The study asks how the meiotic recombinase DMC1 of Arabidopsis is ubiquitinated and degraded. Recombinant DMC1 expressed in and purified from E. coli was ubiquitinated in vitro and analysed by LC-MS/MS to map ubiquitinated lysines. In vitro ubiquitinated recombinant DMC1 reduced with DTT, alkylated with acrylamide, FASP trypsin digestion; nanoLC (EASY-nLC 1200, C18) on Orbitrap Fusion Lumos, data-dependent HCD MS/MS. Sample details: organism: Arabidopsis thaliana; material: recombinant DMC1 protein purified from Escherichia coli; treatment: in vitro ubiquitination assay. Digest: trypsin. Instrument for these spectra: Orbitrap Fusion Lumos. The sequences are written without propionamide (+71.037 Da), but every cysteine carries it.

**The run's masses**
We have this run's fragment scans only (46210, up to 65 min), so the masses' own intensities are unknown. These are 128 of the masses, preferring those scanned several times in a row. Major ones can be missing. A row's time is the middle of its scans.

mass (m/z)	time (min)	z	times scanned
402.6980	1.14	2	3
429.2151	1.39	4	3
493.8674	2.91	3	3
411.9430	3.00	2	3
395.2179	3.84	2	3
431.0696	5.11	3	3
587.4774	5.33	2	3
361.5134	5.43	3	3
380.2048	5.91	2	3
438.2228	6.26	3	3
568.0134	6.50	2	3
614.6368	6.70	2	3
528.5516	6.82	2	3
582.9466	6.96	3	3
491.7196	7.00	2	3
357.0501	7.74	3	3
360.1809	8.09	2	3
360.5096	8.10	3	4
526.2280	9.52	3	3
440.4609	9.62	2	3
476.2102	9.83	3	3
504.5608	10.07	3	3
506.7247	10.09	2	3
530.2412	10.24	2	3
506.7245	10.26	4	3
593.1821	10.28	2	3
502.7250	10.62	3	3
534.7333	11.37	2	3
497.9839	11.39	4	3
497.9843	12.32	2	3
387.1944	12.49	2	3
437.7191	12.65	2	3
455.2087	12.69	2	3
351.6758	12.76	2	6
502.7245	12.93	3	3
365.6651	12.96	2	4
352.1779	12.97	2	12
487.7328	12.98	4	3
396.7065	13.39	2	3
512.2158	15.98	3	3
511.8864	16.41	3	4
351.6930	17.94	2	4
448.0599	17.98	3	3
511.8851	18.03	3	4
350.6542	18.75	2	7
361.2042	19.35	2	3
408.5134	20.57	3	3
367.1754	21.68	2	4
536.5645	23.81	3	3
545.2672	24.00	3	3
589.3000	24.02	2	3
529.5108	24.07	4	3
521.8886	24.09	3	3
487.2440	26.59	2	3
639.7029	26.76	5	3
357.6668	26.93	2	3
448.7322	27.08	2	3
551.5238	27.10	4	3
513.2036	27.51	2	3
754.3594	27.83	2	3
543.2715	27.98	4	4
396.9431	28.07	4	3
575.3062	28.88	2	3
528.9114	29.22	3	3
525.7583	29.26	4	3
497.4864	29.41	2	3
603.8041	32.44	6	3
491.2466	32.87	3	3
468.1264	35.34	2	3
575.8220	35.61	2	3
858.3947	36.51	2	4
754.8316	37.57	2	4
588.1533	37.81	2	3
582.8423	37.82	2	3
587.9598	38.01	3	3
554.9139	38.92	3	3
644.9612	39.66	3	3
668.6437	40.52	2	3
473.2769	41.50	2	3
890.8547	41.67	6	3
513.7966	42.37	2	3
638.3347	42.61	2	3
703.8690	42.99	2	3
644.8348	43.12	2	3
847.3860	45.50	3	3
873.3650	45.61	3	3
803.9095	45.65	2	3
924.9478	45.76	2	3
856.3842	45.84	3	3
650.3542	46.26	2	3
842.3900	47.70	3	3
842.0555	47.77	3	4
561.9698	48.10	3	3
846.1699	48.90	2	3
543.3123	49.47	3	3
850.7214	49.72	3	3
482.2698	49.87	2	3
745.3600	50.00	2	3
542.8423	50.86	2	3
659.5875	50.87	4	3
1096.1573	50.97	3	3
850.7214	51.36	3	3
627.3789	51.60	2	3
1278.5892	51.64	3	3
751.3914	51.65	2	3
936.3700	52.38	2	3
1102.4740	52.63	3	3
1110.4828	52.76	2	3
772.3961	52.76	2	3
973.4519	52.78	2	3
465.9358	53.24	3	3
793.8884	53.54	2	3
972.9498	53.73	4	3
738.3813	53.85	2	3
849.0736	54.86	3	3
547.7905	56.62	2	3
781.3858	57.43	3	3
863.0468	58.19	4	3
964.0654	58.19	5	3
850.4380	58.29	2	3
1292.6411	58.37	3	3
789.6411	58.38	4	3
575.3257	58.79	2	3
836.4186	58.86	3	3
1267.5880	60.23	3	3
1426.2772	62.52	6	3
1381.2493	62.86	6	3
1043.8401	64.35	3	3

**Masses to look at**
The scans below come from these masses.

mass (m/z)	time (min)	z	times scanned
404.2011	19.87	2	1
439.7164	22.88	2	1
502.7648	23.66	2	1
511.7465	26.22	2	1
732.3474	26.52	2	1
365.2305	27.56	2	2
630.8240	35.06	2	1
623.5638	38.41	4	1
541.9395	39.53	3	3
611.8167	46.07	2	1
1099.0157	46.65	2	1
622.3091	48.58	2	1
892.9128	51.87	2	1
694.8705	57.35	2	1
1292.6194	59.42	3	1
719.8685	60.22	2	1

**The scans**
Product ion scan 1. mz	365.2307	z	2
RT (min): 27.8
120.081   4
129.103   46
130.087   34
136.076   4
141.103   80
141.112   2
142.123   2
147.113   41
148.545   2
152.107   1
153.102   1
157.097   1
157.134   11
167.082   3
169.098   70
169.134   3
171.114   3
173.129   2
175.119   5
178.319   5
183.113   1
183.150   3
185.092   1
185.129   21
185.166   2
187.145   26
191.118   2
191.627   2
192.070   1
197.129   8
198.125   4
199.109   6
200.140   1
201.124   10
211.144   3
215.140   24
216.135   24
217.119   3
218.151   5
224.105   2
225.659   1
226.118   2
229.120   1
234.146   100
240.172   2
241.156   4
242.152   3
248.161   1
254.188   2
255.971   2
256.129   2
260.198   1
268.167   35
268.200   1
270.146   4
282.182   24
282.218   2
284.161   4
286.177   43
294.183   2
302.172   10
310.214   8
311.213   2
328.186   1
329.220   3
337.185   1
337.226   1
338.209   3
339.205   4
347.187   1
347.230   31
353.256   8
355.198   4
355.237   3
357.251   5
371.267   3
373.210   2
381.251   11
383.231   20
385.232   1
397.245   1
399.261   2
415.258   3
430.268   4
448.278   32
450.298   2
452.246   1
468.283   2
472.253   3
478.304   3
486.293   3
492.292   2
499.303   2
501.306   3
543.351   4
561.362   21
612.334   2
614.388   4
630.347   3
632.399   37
First choice: PALTISK, almost certain, 99%
Fragment matches: {"y1": 147.113, "y2": 234.146, "y3": 347.230, "y4": 448.278, "y5": 561.362, "y6": 632.399, "b2": 169.098, "b3": 282.182, "b4": 383.231, "y1-18": 129.103, "y1-17": 130.087, "y2-18": 216.135, "y2-17": 217.119, "y3-18": 329.220, "y4-18": 430.268, "y5-18": 543.351, "y6-18": 614.388, "b5-18": 478.304, "a2": 141.103, "a3": 254.188, "a4": 355.237, "int AL-28": 157.134, "int IS-28": 173.129, "int IS-18": 183.113, "int AL": 185.129, "int LT-28": 187.145, "int LT-18": 197.129, "int IS": 201.124, "int LT": 215.140, "int ALT-18": 268.167, "int TIS-18": 284.161, "int ALT": 286.177, "int TIS": 302.172, "int ALTI": 399.261, "int LTIS": 415.258}

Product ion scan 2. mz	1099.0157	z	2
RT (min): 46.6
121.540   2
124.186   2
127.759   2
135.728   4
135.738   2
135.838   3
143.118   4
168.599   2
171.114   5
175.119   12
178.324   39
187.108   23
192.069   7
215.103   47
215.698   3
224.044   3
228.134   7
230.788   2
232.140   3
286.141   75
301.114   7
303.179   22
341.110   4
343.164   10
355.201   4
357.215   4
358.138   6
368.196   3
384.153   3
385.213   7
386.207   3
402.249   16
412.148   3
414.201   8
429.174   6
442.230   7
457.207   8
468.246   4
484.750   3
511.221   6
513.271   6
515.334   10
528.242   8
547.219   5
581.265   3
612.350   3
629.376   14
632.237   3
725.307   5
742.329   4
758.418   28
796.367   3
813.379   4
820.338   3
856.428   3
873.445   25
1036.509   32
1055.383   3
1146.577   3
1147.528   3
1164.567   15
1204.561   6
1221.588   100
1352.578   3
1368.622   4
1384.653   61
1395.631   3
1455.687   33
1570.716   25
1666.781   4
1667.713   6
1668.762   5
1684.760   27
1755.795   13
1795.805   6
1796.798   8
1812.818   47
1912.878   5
First choice: DVAVGANDAYGQYDENLVQR, almost certain, 99%
Fragment matches: {"y1": 175.119, "y2": 303.179, "y3": 402.249, "y4": 515.334, "y5": 629.376, "y6": 758.418, "y7": 873.445, "y8": 1036.509, "y9": 1164.567, "y10": 1221.588, "y11": 1384.653, "y12": 1455.687, "y13": 1570.716, "y14": 1684.760, "y15": 1755.795, "y16": 1812.818, "b2": 215.103, "b3": 286.141, "b4": 385.213, "b5": 442.230, "b6": 513.271, "b9": 813.379, "y5-17": 612.350, "y10-17": 1204.561, "b8-17": 725.307, "a2": 187.108, "a4": 357.215, "int VA-28": 143.118, "int VA": 171.114, "int NL": 228.134, "int AND": 301.114, "int GAND": 358.138}

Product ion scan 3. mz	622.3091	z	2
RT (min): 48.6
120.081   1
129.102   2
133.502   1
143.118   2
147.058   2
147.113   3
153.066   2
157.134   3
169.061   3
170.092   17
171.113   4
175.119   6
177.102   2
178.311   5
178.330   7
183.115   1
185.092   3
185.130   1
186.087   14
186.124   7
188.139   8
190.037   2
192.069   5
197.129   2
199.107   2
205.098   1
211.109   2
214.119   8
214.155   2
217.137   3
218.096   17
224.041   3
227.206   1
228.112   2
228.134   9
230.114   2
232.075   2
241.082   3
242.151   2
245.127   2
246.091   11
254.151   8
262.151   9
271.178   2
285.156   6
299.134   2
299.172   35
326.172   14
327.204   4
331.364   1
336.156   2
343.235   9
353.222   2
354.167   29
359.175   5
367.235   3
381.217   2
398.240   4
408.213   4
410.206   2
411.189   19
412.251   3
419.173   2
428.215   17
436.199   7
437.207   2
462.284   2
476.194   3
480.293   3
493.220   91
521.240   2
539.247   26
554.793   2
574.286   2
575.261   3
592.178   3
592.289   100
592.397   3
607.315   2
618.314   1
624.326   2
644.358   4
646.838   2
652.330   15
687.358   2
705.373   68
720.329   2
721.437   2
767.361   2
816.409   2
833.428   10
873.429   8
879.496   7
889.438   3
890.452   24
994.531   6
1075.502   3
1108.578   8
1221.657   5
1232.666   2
First choice: (-17.03)-QEIGQIVGCSR, almost certain, 99%
Fragment matches: {"y1": 175.119, "y2": 262.151, "y3": 436.199, "y4": 493.220, "y5": 592.289, "y6": 705.373, "y7": 833.428, "y8": 890.452, "b2": 241.082, "b3": 354.167, "b4": 411.189, "b5": 539.247, "b6": 652.330, "y2-17": 245.127, "y3-17": 419.173, "y4-17": 476.194, "y5-17": 575.261, "y6-18": 687.358, "y7-17": 816.409, "y7-18(2+)": 408.213, "y8-17": 873.429, "b3-18": 336.156, "b5-18": 521.240, "a3": 326.172, "int IG-28": 143.118, "int IG": 171.113, "int GQ": 186.087, "int QI-28": 214.155, "int GC": 232.075, "int QI": 242.151, "int IGQ": 299.172, "int GQIV": 398.240, "int EIGQ": 428.215}

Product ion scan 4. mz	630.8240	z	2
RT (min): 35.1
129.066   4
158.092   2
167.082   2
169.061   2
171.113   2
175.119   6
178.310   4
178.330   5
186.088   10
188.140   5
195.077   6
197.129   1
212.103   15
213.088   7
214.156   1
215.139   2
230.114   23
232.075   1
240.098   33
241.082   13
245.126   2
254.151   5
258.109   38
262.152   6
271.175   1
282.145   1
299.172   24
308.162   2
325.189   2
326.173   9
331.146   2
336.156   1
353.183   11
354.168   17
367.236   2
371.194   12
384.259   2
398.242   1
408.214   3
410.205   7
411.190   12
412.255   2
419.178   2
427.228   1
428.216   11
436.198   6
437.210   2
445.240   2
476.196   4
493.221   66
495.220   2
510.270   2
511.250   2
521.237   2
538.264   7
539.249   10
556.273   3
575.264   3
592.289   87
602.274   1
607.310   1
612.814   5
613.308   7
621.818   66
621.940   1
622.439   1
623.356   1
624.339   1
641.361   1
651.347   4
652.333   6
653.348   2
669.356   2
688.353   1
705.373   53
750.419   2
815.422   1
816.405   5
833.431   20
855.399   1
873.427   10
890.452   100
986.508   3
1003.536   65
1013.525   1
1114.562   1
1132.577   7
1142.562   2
Compared with scan 3, this peptide measures about 17.03 Da heavier. The peaks in common include that scan's y1, y2, y3, y4, y5, y6, y7 and y8. Shifted by that mass: that scan's b2 to 258.109, b3 to 371.194, b4 to 428.216, b5 to 556.273, b6 to 669.356.
First choice: QEIGQIVGCSR, almost certain, 99%
Fragment matches: {"y1": 175.119, "y2": 262.152, "y3": 436.198, "y4": 493.221, "y5": 592.289, "y6": 705.373, "y7": 833.431, "y8": 890.452, "y9": 1003.536, "y10": 1132.577, "b2": 258.109, "b3": 371.194, "b4": 428.216, "b5": 556.273, "b6": 669.356, "y1-17": 158.092, "y2-17": 245.126, "y4-17": 476.196, "y5-17": 575.264, "y6-17": 688.353, "y7-18": 815.422, "y7-17": 816.405, "y7-18(2+)": 408.214, "y8-17": 873.427, "y9-17": 986.508, "y10-18": 1114.562, "b2-18": 240.098, "b2-17": 241.082, "b3-17": 354.168, "b4-18": 410.205, "b4-17": 411.190, "b5-18": 538.264, "b5-17": 539.249, "b6-18": 651.347, "b6-17": 652.333, "b7-18": 750.419, "a2": 230.114, "a6": 641.361, "p-18(2+)": 621.818, "int IG": 171.113, "int GQ": 186.088, "int GC": 232.075, "int IGQ": 299.172, "int VGC": 331.146, "int GQIV": 398.242, "int IGQI": 412.255}

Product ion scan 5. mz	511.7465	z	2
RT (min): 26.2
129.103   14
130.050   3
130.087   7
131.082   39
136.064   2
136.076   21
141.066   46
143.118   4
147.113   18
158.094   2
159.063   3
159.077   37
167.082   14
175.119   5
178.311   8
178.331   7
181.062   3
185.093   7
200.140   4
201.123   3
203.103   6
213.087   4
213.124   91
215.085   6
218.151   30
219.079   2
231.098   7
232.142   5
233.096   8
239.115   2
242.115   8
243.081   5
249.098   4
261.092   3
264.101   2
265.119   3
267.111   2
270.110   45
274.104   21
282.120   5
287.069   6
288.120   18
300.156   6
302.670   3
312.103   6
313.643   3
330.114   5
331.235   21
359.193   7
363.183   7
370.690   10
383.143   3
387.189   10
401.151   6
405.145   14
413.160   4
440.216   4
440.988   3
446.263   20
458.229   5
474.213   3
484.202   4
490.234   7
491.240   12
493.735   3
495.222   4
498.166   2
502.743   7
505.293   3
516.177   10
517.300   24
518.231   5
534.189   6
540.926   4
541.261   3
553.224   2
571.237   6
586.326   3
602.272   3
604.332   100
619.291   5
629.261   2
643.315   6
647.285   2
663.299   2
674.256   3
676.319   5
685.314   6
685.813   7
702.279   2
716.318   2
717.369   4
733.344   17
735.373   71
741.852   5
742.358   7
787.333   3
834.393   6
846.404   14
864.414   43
First choice: GTEMSADIAK, almost certain, 99%
Fragment matches: {"y1": 147.113, "y2": 218.151, "y3": 331.235, "y4": 446.263, "y5": 517.300, "y6": 604.332, "y6(2+)": 302.670, "y7": 735.373, "y8": 864.414, "b2": 159.077, "b3": 288.120, "y1-18": 129.103, "y1-17": 130.087, "y2-18": 200.140, "y2-17": 201.123, "y6-18": 586.326, "y7-18": 717.369, "y8-18": 846.404, "b2-18": 141.066, "b3-18": 270.110, "b4-18": 401.151, "b8-18": 787.333, "a2": 131.082, "p-18(2+)": 502.743, "int TE-28": 203.103, "int TE-18": 213.087, "int MS": 219.079, "int TE": 231.098, "int EM-28": 233.096, "int EM-18": 243.081, "int EM": 261.092, "int SAD": 274.104, "int ADI": 300.156, "int SADI": 387.189, "int MSAD": 405.145}

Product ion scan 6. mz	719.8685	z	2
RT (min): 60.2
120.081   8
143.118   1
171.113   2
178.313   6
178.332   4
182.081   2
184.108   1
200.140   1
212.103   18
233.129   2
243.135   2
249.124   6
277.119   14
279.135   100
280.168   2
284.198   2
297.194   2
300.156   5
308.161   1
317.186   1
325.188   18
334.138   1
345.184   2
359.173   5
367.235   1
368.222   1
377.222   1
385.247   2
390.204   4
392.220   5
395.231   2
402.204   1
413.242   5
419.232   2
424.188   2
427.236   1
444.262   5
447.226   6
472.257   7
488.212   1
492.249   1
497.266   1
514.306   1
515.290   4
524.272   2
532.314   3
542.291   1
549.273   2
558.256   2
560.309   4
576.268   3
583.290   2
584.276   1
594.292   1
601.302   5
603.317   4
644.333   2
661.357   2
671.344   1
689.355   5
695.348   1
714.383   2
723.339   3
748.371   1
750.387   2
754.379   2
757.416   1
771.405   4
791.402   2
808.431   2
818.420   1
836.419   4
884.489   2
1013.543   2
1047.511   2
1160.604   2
First choice: FELGLEFPNLPY, almost certain, 99%
Fragment matches: {"y1": 182.081, "y2": 279.135, "y3": 392.220, "y5": 603.317, "y6": 750.387, "b2": 277.119, "b3": 390.204, "b4": 447.226, "b5": 560.309, "b6": 689.355, "b7": 836.419, "b9": 1047.511, "b10": 1160.604, "b6-18": 671.344, "b7-18": 818.420, "a2": 249.124, "a4": 419.232, "a5": 532.314, "a6": 661.357, "a7": 808.431, "int LG-28": 143.118, "int LG": 171.113, "int PN-28": 184.108, "int PN": 212.103, "int EL": 243.135, "int LGL": 284.198, "int ELG": 300.156, "int PNL": 325.188, "int FPN": 359.173, "int ELGL": 413.242, "int FPNL": 472.257, "immonium F": 120.081}

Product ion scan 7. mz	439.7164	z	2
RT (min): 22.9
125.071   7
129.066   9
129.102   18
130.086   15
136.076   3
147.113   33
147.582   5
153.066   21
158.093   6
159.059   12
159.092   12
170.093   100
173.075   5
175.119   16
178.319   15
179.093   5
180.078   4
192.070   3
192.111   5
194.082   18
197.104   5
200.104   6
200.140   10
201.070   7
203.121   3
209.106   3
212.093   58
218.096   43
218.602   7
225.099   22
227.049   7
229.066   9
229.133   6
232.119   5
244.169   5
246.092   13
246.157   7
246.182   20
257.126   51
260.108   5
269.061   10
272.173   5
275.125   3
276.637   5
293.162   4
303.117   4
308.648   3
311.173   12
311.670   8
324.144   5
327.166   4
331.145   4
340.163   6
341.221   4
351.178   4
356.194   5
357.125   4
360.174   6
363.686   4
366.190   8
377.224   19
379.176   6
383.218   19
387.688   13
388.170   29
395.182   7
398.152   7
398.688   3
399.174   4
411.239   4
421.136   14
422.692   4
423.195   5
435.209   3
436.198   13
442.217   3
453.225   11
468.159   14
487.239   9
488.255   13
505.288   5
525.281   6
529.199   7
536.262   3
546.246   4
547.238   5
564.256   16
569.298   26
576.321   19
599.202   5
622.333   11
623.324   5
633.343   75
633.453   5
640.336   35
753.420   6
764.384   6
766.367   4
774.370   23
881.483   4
First choice: NMGAQMVK, almost certain, 99%
Fragment matches: {"y1": 147.113, "y2": 246.182, "y3": 377.224, "y4": 505.288, "y5": 576.321, "y6": 633.343, "y7": 764.384, "b2": 246.092, "b3": 303.117, "y1-18": 129.102, "y1-17": 130.086, "y4-17": 488.255, "b2-17": 229.066, "b4-17": 357.125, "a2": 218.096, "int GAQ": 257.126, "int MGA": 260.108, "int AQM": 331.145, "int MGAQ": 388.170}

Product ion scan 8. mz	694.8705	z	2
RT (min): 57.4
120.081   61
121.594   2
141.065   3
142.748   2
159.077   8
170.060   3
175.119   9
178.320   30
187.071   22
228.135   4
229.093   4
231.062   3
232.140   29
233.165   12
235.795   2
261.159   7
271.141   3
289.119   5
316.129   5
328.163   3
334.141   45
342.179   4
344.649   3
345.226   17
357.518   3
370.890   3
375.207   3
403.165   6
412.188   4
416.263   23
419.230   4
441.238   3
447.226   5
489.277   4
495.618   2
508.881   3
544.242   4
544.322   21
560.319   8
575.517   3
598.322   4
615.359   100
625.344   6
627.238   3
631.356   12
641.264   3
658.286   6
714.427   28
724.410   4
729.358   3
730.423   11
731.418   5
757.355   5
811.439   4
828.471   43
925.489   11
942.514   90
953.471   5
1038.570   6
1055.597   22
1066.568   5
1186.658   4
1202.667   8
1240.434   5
First choice: GEFLNNVAQALGR, almost certain, 99%
Fragment matches: {"y1": 175.119, "y2": 232.140, "y3": 345.226, "y4": 416.263, "y5": 544.322, "y6": 615.359, "y7": 714.427, "y8": 828.471, "y9": 942.514, "y10": 1055.597, "y11": 1202.667, "b2": 187.071, "b3": 334.141, "b4": 447.226, "y8-17": 811.439, "y9-17": 925.489, "y10-17": 1038.570, "b3-18": 316.129, "b5-17": 544.242, "b6-17": 658.286, "b7-17": 757.355, "a2": 159.077, "a4": 419.230, "int LN": 228.135, "int NN": 229.093, "int FL-28": 233.165, "int FL": 261.159, "int AQA": 271.141, "int NNV": 328.163, "int LNN": 342.179, "immonium F": 120.081}

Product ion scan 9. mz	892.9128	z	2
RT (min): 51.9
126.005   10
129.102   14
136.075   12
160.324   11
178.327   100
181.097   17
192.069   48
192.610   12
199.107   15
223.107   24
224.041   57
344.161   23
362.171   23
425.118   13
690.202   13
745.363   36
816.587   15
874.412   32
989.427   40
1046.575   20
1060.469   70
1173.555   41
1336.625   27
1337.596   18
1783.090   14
First choice: SYPTYLADEPEWASR, highly likely, 90%
Fragment matches: {"y6": 745.363, "y7": 874.412, "y8": 989.427, "y9": 1060.469, "y10": 1173.555, "y11": 1336.625, "a2": 223.107, "int YPT-18": 344.161, "int YPT": 362.171, "immonium Y": 136.075}

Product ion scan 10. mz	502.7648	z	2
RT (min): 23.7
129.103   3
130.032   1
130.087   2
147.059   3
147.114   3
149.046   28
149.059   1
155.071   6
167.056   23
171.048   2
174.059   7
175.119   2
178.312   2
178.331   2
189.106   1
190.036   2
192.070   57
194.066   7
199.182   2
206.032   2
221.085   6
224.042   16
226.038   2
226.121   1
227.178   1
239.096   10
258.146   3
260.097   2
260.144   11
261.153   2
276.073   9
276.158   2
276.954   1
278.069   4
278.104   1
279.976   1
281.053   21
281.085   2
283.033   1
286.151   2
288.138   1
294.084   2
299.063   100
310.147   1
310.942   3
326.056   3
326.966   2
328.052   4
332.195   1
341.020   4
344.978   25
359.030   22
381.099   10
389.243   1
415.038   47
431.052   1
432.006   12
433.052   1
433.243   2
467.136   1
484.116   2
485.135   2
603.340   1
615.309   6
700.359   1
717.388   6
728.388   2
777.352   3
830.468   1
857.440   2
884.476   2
First choice: CINGITANK, highly likely, 90%
Fragment matches: {"y1": 147.114, "y2": 261.153, "y3": 332.195, "y4": 433.243, "y6": 603.340, "y7": 717.388, "y8": 830.468, "b2": 288.138, "y1-18": 129.103, "y1-17": 130.087, "y7-17": 700.359, "a1": 147.059, "a2": 260.144}

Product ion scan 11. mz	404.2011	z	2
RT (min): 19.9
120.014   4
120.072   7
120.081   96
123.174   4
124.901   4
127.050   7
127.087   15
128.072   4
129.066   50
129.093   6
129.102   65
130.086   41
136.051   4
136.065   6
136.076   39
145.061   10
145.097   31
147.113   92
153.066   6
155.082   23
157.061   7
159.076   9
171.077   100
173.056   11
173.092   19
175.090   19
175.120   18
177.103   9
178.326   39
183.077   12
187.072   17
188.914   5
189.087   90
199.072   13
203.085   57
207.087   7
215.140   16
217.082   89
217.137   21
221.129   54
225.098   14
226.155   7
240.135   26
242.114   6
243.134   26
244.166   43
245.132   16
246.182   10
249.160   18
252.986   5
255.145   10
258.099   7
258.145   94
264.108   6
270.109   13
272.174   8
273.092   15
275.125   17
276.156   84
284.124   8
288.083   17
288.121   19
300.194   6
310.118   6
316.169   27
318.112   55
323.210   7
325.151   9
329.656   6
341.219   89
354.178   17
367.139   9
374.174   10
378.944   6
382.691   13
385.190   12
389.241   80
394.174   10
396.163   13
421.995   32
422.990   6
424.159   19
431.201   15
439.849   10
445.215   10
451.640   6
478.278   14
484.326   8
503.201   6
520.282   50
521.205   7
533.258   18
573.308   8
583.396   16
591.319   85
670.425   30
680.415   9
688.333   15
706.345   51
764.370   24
First choice: TDAMLEK, almost certain, 99%
Fragment matches: {"y1": 147.113, "y2": 276.156, "y3": 389.241, "y4": 520.282, "y5": 591.319, "y6": 706.345, "b2": 217.082, "b3": 288.121, "y1-18": 129.102, "y1-17": 130.086, "y2-18": 258.145, "y5-18": 573.308, "y6-18": 688.333, "b2-18": 199.072, "b3-18": 270.109, "a2": 189.087, "int AML": 316.169, "int DAM": 318.112, "int MLE": 374.174, "int AMLE": 445.215}

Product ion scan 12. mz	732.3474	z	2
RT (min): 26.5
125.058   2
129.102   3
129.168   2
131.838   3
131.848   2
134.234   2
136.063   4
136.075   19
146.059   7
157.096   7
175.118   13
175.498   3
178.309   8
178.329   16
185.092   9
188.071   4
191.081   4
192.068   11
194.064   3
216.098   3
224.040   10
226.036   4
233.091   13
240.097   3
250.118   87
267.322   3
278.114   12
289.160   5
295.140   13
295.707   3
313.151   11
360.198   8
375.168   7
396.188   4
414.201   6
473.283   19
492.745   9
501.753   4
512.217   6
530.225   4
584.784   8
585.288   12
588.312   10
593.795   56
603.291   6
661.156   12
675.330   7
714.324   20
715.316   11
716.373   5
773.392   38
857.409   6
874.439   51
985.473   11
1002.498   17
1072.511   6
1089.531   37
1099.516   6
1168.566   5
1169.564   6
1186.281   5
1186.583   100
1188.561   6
First choice: NYPSQTGQDLANR, almost certain, 99%
Fragment matches: {"y1": 175.118, "y2": 289.160, "y3": 360.198, "y4": 473.283, "y5": 588.312, "y6": 716.373, "y7": 773.392, "y8": 874.439, "y9": 1002.498, "y9(2+)": 501.753, "y10": 1089.531, "y11": 1186.583, "y11(2+)": 593.795, "y12(2+)": 675.330, "b2": 278.114, "b3": 375.168, "y8-17": 857.409, "y9-17": 985.473, "y9-18(2+)": 492.745, "y10-17": 1072.511, "y11-18": 1168.566, "y11-17": 1169.564, "y11-18(2+)": 584.784, "y11-17(2+)": 585.288, "a2": 250.118, "int PS-28": 157.096, "int PS": 185.092, "int SQ": 216.098, "int PSQ-18": 295.140, "int PSQ": 313.151, "int PSQT": 414.201, "immonium Y": 136.075}

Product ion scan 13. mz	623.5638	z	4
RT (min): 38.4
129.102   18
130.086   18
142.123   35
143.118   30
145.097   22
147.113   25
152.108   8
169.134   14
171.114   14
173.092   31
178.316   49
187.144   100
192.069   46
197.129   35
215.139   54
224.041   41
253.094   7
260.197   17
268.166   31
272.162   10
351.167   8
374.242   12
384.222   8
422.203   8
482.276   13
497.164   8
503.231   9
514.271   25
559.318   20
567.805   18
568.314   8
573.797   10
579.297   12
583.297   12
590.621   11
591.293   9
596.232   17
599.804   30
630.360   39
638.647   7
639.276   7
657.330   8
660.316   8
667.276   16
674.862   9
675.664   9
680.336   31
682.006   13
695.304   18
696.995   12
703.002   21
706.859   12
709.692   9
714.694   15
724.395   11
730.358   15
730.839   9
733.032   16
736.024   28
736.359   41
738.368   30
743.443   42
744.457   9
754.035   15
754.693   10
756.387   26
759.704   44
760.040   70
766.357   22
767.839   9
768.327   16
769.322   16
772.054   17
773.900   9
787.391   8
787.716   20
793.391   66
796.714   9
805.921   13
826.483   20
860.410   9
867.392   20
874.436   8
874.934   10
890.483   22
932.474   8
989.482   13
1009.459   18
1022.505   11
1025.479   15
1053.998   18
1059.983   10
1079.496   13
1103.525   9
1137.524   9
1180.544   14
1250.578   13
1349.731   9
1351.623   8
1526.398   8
First choice: ITAVEDDHVVVDGNHM(+15.99)LAGQNLK, almost certain, 99%
Fragment matches: {"y1": 147.113, "y2": 260.197, "y3": 374.242, "y5": 559.318, "y6": 630.360, "y7": 743.443, "y8": 890.483, "y9(2+)": 514.271, "y11(2+)": 599.804, "y13(2+)": 706.859, "y14(2+)": 756.387, "y15(2+)": 805.921, "y16(3+)": 583.297, "y18(2+)": 989.482, "y19(2+)": 1053.998, "y19(3+)": 703.002, "y20(2+)": 1103.525, "y20(3+)": 736.024, "y21(3+)": 759.704, "y22(3+)": 793.391, "b2": 215.139, "y1-18": 129.102, "y1-17": 130.086, "y8-64": 826.483, "y9-64(2+)": 482.276, "y11-64(2+)": 567.805, "y11-17(2+)": 591.293, "b2-18": 197.129, "b3-18": 268.166, "a2": 187.144, "int TAV": 272.162, "int EDDH": 497.164, "y20(3+) M+1": 736.359, "y21(3+) M+1": 760.040}

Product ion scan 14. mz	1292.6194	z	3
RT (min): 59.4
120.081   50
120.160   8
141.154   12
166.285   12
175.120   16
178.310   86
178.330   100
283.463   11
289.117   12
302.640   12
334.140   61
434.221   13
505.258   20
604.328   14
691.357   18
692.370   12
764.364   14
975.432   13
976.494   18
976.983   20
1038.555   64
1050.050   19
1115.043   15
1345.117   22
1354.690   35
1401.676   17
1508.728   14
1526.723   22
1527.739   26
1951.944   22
First choice: DAFVQGEDIVLSEENEFPTQVGDASGTPHLSVGCVR isolated at M+2, highly likely, 90%
Fragment matches: {"y1": 175.120, "y4": 505.258, "y5": 604.328, "y6": 691.357, "y9": 1038.555, "y13": 1354.690, "y15": 1526.723, "y19": 1951.944, "y19(2+)": 976.494, "b3": 334.140, "b9": 975.432, "y15-18": 1508.728, "immonium F": 120.081, "y15 M+1": 1527.739}

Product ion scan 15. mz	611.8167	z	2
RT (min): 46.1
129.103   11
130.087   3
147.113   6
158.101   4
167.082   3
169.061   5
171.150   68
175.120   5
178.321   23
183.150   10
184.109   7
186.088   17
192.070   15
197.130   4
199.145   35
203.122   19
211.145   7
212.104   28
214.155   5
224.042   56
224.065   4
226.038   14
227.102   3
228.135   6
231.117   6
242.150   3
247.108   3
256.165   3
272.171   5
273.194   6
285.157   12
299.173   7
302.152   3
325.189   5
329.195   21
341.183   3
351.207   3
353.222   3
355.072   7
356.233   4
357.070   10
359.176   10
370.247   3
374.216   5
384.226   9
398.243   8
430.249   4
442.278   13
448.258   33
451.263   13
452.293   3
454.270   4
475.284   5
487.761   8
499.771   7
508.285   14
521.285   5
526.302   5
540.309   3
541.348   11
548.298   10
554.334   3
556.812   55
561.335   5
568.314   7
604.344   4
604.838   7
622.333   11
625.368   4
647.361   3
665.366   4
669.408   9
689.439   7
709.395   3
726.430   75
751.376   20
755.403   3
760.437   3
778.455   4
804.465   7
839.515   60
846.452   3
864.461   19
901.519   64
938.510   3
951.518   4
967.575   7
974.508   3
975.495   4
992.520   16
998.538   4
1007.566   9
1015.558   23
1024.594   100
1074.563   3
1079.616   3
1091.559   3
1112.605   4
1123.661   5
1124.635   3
First choice: MVQLETFAQR, highly likely, 90%
Fragment matches: {"y1": 175.120, "y3": 374.216, "y4": 521.285, "y5": 622.333, "y6": 751.376, "y7": 864.461, "y8": 992.520, "b2": 231.117, "b3": 359.176, "y7-18": 846.452, "y8-18": 974.508, "y8-17": 975.495, "y8-18(2+)": 487.761, "y9-17": 1074.563, "a2": 203.122}
Likely co-fragmented peptide: VVGQLGQVLGPR, 2+, precursor 611.87. Ions: b2 199.145, b3 256.165, y2 272.171, y3 329.195, b4 384.226, y4 442.278, y5 541.348, b6 554.334, y6 669.408, y7 726.430, y8 839.515, y9 967.575, y10 1024.594, y11 1123.661

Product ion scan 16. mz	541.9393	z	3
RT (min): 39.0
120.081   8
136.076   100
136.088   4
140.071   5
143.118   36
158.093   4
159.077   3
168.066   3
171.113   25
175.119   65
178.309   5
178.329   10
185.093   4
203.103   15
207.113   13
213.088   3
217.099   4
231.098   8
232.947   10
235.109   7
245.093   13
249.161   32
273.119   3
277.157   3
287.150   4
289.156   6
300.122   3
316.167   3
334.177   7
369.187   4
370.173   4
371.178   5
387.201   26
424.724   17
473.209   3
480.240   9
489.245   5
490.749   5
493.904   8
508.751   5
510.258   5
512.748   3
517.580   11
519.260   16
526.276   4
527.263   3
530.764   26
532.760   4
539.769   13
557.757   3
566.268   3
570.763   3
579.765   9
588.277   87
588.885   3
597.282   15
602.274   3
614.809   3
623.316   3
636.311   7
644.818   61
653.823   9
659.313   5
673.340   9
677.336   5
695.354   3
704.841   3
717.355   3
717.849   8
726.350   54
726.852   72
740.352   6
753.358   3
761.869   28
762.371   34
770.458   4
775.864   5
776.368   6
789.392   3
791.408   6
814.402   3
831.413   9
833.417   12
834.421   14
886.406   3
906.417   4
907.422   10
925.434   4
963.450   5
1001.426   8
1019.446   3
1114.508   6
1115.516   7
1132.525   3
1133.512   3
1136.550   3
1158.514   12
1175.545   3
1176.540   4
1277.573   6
First choice: no peptide assigned

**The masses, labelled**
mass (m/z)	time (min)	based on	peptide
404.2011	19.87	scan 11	TDAMLEK
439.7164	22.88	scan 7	NMGAQMVK
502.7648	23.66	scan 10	CINGITANK
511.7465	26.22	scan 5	GTEMSADIAK
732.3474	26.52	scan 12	NYPSQTGQDLANR
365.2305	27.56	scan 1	PALTISK
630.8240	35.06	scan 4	QEIGQIVGCSR
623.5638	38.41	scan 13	ITAVEDDHVVVDGNHM(+15.99)LAGQNLK
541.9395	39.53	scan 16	no label
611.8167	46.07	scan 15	MVQLETFAQR
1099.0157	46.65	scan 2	DVAVGANDAYGQYDENLVQR
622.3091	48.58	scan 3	(-17.03)-QEIGQIVGCSR
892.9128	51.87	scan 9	SYPTYLADEPEWASR
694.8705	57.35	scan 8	GEFLNNVAQALGR
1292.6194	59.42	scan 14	DAFVQGEDIVLSEENEFPTQVGDASGTPHLSVGCVR isolated at M+2
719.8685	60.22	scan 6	FELGLEFPNLPY